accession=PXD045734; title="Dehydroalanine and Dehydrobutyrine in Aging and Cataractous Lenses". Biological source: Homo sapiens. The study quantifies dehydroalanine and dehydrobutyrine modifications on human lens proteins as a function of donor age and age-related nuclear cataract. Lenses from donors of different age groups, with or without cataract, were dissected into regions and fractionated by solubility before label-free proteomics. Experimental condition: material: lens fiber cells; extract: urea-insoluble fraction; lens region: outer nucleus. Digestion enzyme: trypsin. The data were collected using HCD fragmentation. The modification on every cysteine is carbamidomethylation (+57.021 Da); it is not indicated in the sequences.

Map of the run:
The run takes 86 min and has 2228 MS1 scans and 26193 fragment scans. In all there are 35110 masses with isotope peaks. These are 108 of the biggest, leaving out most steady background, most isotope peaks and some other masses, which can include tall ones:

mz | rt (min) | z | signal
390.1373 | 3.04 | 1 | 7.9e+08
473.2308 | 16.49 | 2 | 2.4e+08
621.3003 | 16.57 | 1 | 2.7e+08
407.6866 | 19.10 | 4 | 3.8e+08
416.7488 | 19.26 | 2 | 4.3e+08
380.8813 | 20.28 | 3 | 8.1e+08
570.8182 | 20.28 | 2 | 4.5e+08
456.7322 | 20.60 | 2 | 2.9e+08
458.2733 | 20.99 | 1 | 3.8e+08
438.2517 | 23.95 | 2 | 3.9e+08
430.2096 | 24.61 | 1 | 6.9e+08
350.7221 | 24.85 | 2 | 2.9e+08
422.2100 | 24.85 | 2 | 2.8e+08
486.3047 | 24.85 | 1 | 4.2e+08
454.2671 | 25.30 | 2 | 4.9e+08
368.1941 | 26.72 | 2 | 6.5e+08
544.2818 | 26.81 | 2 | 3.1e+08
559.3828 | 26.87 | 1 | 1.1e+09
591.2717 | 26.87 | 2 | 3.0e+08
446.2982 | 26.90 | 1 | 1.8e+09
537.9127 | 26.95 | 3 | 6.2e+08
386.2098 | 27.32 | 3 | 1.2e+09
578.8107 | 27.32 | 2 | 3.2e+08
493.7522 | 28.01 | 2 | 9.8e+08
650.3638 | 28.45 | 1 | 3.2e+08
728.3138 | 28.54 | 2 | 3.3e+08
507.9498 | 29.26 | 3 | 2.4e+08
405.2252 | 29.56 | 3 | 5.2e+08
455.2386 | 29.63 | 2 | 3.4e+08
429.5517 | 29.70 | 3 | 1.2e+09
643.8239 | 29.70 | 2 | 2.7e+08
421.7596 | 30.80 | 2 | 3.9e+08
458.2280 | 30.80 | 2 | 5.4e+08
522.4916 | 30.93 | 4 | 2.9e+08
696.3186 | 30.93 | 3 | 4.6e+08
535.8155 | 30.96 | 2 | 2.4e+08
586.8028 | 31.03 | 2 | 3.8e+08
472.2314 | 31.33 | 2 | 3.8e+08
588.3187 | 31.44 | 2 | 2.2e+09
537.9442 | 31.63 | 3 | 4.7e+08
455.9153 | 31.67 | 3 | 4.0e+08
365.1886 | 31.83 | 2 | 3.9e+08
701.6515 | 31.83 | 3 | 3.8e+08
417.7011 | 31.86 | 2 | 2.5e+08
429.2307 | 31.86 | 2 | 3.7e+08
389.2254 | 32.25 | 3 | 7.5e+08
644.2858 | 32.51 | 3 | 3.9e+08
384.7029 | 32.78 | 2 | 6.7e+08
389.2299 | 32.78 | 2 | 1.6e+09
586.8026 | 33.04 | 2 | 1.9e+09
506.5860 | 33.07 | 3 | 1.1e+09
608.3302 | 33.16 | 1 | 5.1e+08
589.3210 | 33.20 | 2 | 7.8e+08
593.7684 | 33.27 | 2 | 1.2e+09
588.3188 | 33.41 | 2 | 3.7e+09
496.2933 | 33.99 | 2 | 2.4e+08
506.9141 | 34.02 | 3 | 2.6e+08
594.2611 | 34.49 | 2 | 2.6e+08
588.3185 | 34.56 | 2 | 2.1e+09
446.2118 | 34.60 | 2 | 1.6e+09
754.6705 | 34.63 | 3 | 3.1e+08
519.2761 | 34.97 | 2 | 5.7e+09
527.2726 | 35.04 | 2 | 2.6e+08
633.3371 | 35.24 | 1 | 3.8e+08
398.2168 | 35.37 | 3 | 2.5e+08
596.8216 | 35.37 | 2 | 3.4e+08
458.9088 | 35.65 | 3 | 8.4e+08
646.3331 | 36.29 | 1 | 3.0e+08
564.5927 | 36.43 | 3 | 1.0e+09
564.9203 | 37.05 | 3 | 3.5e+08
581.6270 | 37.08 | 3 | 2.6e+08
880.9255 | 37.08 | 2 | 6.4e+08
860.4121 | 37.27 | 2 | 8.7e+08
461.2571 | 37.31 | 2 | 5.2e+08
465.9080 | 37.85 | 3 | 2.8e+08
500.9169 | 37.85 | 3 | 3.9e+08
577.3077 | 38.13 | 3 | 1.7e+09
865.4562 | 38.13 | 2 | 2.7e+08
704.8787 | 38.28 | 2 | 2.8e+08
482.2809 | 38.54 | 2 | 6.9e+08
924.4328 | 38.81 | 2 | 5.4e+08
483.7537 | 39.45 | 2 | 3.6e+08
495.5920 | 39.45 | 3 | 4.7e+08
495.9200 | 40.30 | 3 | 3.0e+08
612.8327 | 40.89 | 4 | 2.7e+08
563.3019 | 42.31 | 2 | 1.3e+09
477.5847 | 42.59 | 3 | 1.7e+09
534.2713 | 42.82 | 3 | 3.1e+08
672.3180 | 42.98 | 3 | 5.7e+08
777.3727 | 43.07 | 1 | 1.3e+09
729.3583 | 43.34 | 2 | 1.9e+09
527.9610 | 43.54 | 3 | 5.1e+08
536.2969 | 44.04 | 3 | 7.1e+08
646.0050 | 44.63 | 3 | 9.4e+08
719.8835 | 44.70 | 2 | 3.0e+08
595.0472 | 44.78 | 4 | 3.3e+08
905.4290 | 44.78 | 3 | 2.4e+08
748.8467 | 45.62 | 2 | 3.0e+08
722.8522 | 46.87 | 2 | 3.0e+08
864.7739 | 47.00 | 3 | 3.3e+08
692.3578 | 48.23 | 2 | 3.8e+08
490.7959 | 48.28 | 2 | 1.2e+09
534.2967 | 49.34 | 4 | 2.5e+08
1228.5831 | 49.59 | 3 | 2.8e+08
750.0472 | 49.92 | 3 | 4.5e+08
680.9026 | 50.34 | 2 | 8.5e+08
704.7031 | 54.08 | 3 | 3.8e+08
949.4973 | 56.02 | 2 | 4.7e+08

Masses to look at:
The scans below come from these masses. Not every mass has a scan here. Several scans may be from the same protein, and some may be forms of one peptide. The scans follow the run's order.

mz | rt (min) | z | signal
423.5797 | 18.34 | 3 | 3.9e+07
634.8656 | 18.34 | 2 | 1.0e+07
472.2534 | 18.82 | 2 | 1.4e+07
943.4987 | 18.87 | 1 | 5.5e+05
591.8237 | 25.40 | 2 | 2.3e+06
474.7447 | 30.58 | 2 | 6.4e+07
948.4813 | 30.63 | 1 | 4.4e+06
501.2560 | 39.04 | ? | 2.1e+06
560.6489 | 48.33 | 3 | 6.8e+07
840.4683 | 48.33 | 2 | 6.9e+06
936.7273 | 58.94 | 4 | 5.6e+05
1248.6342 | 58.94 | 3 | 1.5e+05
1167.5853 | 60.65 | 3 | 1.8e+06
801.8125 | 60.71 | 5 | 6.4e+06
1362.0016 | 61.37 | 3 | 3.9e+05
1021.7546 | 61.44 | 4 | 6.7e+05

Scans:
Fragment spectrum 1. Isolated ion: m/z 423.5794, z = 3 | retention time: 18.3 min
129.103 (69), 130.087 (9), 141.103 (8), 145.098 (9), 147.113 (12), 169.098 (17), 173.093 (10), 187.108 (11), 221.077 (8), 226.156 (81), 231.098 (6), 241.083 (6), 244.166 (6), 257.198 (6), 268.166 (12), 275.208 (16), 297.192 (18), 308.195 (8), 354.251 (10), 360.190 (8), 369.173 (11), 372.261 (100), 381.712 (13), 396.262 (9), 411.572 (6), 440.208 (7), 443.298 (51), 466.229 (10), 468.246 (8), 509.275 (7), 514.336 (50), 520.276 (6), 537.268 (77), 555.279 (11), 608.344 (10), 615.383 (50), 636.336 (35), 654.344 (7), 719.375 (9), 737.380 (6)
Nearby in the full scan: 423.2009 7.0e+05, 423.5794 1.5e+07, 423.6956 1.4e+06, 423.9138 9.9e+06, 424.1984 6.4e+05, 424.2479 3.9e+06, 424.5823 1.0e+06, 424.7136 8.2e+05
What it could be: {"EEKPAVTAAPKK": "very strong"}
Fragment annotation: 147.11: y1+, 275.21: y2+, 372.26: y3+, 443.30: y4+, 514.34: y5+, 615.38: y6+, 308.20: y6++, 555.28: b5+, 654.34: b6+, 129.10: y1-H2O+, 130.09: y1-NH3+, 257.20: y2-H2O+, 354.25: y3-H2O+, 241.08: b2-H2O+, 369.17: b3-H2O+, 466.23: b4-H2O+, 537.27: b5-H2O+, 636.34: b6-H2O+, 737.38: b7-H2O+, 231.10: a2+, 141.10: internal PA-CO, 145.10: internal TA-CO, 169.10: internal PA, 173.09: internal TA, 226.16: internal KP, 268.17: internal PAV, 297.19: internal KPA, 396.26: internal KPAV

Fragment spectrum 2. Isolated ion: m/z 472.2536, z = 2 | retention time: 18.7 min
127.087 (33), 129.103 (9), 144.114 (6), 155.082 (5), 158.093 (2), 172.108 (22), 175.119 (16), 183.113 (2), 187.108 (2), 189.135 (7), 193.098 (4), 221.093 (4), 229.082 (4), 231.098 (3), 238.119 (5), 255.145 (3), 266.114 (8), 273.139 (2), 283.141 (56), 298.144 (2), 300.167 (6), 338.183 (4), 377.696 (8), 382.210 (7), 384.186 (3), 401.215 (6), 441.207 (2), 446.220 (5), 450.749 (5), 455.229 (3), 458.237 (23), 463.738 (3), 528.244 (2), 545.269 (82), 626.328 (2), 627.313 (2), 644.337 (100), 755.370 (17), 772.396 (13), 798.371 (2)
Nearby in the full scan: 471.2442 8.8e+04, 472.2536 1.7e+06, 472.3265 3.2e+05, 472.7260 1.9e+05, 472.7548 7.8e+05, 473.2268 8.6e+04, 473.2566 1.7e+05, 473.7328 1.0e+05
What it could be: {"(+43.01)-KQVSGPER": "strong", "K(+43.01)QVSGPER": "very weak"}
Fragment annotation, assuming the first: 175.12: y1+, 401.22: y3+, 458.24: y4+, 545.27: y5+, 273.14: y5++, 644.34: y6+, 772.40: y7+, 172.11: b1+, 300.17: b2+, 158.09: y1-NH3+, 384.19: y3-NH3+, 441.21: y4-NH3+, 528.24: y5-NH3+, 626.33: y6-H2O+, 627.31: y6-NH3+, 755.37: y7-NH3+, 377.70: y7-H2O++, 283.14: b2-NH3+, 382.21: b3-NH3+, 144.11: a1+, 463.74: p-NH3++, 127.09: internal GP-CO, 155.08: internal GP, 187.11: internal VS

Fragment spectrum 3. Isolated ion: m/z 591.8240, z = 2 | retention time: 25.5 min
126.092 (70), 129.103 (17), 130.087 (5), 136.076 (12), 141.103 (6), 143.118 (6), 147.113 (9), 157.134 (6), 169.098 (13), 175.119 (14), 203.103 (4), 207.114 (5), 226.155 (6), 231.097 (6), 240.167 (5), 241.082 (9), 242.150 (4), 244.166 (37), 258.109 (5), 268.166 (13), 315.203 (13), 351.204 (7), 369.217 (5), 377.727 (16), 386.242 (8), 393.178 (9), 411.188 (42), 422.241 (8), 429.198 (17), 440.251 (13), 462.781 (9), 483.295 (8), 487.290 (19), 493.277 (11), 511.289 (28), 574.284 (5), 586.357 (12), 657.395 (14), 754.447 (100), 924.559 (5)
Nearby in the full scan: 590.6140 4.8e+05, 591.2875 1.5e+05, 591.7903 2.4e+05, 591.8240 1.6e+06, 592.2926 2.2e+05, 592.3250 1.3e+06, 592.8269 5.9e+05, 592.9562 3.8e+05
What it could be: {"EEK(+42.01)PAVTAAPK": "very strong"}
Fragment annotation: 147.11: y1+, 244.17: y2+, 315.20: y3+, 386.24: y4+, 487.29: y5+, 586.36: y6+, 657.40: y7+, 754.45: y8+, 377.73: y8++, 924.56: y9+, 462.78: y9++, 429.20: b3+, 129.10: y1-H2O+, 130.09: y1-NH3+, 226.16: y2-H2O+, 369.22: y4-NH3+, 241.08: b2-H2O+, 411.19: b3-H2O+, 231.10: a2+, 141.10: internal PA-CO, 169.10: internal PA, 268.17: internal K(+42.01)P, 440.25: internal PAVTA, 511.29: internal PAVTAA, 126.09: imm K(ac)-NH3, 143.12: imm K(ac)

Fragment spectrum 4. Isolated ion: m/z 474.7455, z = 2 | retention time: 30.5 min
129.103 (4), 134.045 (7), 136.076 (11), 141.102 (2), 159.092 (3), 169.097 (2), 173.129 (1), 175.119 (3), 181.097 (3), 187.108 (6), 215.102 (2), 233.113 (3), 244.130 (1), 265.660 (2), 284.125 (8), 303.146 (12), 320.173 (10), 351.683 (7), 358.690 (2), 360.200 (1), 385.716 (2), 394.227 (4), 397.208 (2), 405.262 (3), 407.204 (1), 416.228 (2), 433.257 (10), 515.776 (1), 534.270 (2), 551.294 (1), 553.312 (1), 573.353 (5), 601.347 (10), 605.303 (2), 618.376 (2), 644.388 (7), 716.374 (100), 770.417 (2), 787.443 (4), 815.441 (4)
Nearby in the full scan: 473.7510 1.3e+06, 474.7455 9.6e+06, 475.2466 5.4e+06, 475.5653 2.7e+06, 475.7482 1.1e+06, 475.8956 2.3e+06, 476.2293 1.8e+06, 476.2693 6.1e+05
What it could be: {"YRIPADVD": "very strong"}
Fragment annotation: 134.05: y1+, 233.11: y2+, 320.17: b2+, 433.26: b3+, 265.66: b4++, 601.35: b5+, 716.37: b6+, 358.69: b6++, 815.44: b7+, 215.10: y2-H2O+, 303.15: b2-NH3+, 416.23: b3-NH3+, 405.26: a3+, 573.35: a5+, 787.44: a7+, 141.10: internal PA-CO, 169.10: internal PA, 284.13: internal PAD, 397.21: internal IPAD, 136.08: imm Y

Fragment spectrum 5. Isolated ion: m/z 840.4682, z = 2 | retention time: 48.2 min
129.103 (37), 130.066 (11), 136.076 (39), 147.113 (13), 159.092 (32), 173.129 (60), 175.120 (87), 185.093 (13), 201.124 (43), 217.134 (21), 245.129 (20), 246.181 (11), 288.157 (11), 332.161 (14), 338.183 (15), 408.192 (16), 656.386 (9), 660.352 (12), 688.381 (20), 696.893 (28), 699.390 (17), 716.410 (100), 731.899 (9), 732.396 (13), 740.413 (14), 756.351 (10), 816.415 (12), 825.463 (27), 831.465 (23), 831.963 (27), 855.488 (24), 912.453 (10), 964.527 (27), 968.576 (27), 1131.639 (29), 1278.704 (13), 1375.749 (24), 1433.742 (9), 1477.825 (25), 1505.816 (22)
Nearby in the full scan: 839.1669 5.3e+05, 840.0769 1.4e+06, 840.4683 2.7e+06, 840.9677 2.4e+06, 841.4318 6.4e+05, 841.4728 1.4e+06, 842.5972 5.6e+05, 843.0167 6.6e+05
What it could be: {"SLSPFYLRPPSFLR": "strong"}
Fragment annotation: 175.12: y1+, 716.41: y6+, 696.89: y11++, 740.41: y12++, 201.12: b2+, 288.16: b3+, 964.53: b8+, 1505.82: b13+, 699.39: y6-NH3+, 855.49: y7-NH3+, 968.58: y8-NH3+, 1131.64: y9-NH3+, 1278.70: y10-NH3+, 1375.75: y11-NH3+, 688.38: y11-NH3++, 731.90: y12-NH3++, 173.13: a2+, 1477.83: a13+, 831.47: p-H2O++, 831.96: p-NH3++, 185.09: internal SP, 217.13: internal PF-CO, 245.13: internal PF, 332.16: internal SPF, 408.19: internal PFY, 136.08: imm Y, 732.40: y12-NH3++ iso1

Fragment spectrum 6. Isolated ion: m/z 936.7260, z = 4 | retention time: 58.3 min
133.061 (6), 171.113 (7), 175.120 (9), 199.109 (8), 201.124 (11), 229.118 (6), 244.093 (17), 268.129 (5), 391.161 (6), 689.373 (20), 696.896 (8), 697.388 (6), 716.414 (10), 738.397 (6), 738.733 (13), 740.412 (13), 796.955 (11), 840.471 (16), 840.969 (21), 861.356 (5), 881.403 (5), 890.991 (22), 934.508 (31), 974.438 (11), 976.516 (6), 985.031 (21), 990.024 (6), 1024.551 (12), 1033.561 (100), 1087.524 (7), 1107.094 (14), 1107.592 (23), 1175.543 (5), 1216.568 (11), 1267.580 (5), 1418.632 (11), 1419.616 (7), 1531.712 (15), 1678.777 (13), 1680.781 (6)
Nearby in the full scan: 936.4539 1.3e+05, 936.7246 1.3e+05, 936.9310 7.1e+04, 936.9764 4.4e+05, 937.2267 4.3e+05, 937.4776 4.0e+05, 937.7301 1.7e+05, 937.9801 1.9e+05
Against scan 5, this peptide measures about 2063.95 Da heavier. Shared peaks include scan 5's y1+, y6+, y11++ and y12++.
What it could be: {"DQFFGEHLLESDLFPTSTSLSPFYLRPPSFLR": "very strong"}
Fragment annotation: 175.12: y1+, 716.41: y6+, 696.90: y11++, 740.41: y12++, 796.96: y13++, 840.47: y14++, 890.99: y15++, 934.51: y16++, 985.03: y17++, 1033.56: y18++, 689.37: y18+++, 1107.09: y19++, 738.40: y19+++, 244.09: b2+, 391.16: b3+, 861.36: b7+, 974.44: b8+, 1087.52: b9+, 1216.57: b10+, 1418.63: b12+, 1531.71: b13+, 1678.78: b14+, 976.52: y17-NH3++, 1024.55: y18-H2O++, 171.11: internal PT-CO, 199.11: internal PT, 201.12: internal SL, 229.12: internal DL, 738.73: y19+++ iso1, 840.97: y14++ iso1, 1107.59: y19++ iso1

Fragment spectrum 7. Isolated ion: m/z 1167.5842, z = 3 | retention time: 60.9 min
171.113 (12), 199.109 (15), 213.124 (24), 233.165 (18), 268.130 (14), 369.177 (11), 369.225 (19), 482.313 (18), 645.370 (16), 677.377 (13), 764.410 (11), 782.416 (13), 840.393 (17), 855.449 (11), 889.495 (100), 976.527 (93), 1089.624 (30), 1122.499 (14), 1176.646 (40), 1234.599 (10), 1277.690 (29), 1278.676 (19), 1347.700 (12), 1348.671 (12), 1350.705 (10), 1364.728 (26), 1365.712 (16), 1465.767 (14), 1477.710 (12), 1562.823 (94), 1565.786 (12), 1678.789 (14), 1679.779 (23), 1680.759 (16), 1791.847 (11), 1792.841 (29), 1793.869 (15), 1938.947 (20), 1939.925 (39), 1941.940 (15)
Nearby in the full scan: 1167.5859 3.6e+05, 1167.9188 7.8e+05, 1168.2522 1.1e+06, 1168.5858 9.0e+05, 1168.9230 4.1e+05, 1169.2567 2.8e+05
What it could be: {"LFDQFFGEHLLESDLFPTSTSLSPFYLRPP": "very strong"}
Fragment annotation: 213.12: y2+, 369.23: y3+, 482.31: y4+, 645.37: y5+, 889.50: y7+, 976.53: y8+, 1089.62: y9+, 1176.65: y10+, 1277.69: y11+, 1364.73: y12+, 1465.77: y13+, 1562.82: y14+, 855.45: y15++, 1234.60: b10+, 1347.70: b11+, 1678.79: b14+, 1791.85: b15+, 1938.95: b16+, 233.17: a2+, 171.11: internal PT-CO, 199.11: internal PT, 677.38: internal PFYLR, 1679.78: b14+ iso1

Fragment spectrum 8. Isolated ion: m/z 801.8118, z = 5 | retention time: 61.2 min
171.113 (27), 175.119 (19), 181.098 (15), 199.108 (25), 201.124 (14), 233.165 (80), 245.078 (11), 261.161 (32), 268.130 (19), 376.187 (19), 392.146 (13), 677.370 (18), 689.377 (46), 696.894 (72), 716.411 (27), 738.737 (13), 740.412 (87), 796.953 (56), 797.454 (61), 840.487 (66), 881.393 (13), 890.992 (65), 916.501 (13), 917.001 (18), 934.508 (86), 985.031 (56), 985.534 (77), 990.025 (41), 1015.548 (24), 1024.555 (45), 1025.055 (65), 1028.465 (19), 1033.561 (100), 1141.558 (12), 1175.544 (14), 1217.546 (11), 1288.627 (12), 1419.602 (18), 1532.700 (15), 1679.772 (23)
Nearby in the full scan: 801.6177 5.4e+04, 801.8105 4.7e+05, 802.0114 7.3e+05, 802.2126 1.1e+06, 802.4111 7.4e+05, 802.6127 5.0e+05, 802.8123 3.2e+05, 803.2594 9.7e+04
What it could be: {"LFDQFFGEHLLESDLFPTSTSLSPFYLRPPSFLR with an M+1 precursor": "weak", "LFDQ(+0.98)FFGEHLLESDLFPTSTSLSPFYLRPPSFLR": "very weak"}
Fragment annotation, assuming the first: 175.12: y1+, 716.41: y6+, 696.89: y11++, 740.41: y12++, 796.95: y13++, 890.99: y15++, 934.51: y16++, 985.03: y17++, 1033.56: y18++, 689.38: y18+++, 261.16: b2+, 376.19: b3+, 1024.56: y18-H2O++, 1025.06: y18-NH3++, 233.17: a2+, 171.11: internal PT-CO, 181.10: internal PT-H2O, 199.11: internal PT, 201.12: internal SL, 797.45: y13++ iso1, 985.53: y17++ iso1

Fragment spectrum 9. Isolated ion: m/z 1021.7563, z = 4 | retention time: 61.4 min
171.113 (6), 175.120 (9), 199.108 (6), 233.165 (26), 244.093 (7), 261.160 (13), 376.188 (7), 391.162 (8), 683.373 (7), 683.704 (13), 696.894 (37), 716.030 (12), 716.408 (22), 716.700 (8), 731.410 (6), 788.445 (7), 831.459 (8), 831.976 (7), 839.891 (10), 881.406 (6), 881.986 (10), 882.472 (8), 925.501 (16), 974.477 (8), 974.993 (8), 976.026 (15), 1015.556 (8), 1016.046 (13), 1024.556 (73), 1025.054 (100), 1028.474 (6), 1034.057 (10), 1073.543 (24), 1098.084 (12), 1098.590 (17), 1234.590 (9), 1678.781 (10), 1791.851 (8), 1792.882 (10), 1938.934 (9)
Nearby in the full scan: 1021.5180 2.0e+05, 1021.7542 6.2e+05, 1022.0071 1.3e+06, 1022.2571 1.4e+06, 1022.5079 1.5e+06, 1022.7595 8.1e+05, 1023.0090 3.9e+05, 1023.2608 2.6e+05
Against scan 6, this peptide measures about 340.12 Da heavier. The peaks in common include scan 6's y1+, y6+ and y11++.
What it could be: {"LFDQFFGEHLLESDLFPTSTSLS(+79.97)PFYLRPPSFLR": "strong"}
Fragment annotation: 175.12: y1+, 716.41: y6+, 696.89: y11++, 1073.54: y18++, 716.03: y18+++, 261.16: b2+, 376.19: b3+, 1234.59: b10+, 1678.78: b14+, 839.89: b14++, 1791.85: b15+, 1938.93: b16+, 731.41: y12-H3PO4++, 831.46: y14-H3PO4++, 881.99: y15-H3PO4++, 925.50: y16-H3PO4++, 976.03: y17-H3PO4++, 1024.56: y18-H3PO4++, 1098.08: y19-H3PO4++, 233.17: a2+, 171.11: internal PT-CO, 199.11: internal PT, 244.09: internal DQ, 391.16: internal FDQ, 1025.05: y18-H3PO4++ iso1, 1098.59: y19-H3PO4++ iso1

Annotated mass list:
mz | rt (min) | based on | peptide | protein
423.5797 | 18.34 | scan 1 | EEKPAVTAAPKK | CRYAB
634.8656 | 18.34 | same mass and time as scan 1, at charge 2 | EEKPAVTAAPKK | CRYAB
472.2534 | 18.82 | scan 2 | (+43.01)-KQVSGPER (site uncertain) | CRYAB
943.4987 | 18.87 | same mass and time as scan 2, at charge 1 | (+43.01)-KQVSGPER (site uncertain) | CRYAB
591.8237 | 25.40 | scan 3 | EEK(+42.01)PAVTAAPK | CRYAB
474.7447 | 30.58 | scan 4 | YRIPADVD | CRYAB
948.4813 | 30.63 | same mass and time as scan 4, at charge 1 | YRIPADVD | CRYAB
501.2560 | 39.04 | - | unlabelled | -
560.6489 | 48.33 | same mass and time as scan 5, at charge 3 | SLSPFYLRPPSFLR | CRYAB
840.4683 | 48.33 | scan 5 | SLSPFYLRPPSFLR | CRYAB
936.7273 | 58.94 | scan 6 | DQFFGEHLLESDLFPTSTSLSPFYLRPPSFLR | CRYAB
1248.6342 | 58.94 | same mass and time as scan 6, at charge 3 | DQFFGEHLLESDLFPTSTSLSPFYLRPPSFLR | CRYAB
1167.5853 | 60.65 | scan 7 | LFDQFFGEHLLESDLFPTSTSLSPFYLRPP | CRYAB
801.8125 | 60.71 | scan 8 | LFDQFFGEHLLESDLFPTSTSLSPFYLRPPSFLR with an M+1 precursor (uncertain) | CRYAB
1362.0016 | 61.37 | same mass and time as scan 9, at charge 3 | LFDQFFGEHLLESDLFPTSTSLS(+79.97)PFYLRPPSFLR | CRYAB
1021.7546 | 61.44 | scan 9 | LFDQFFGEHLLESDLFPTSTSLS(+79.97)PFYLRPPSFLR | CRYAB

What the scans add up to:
- Scans 1, 2, 3, 4, 5, 6, 7, 8 and 9: 8 peptides of Alpha-crystallin B chain (CRYAB, P02511). These scans cover residues 23-56, 122-129, 150-157 and 164-175 of its 175 residues.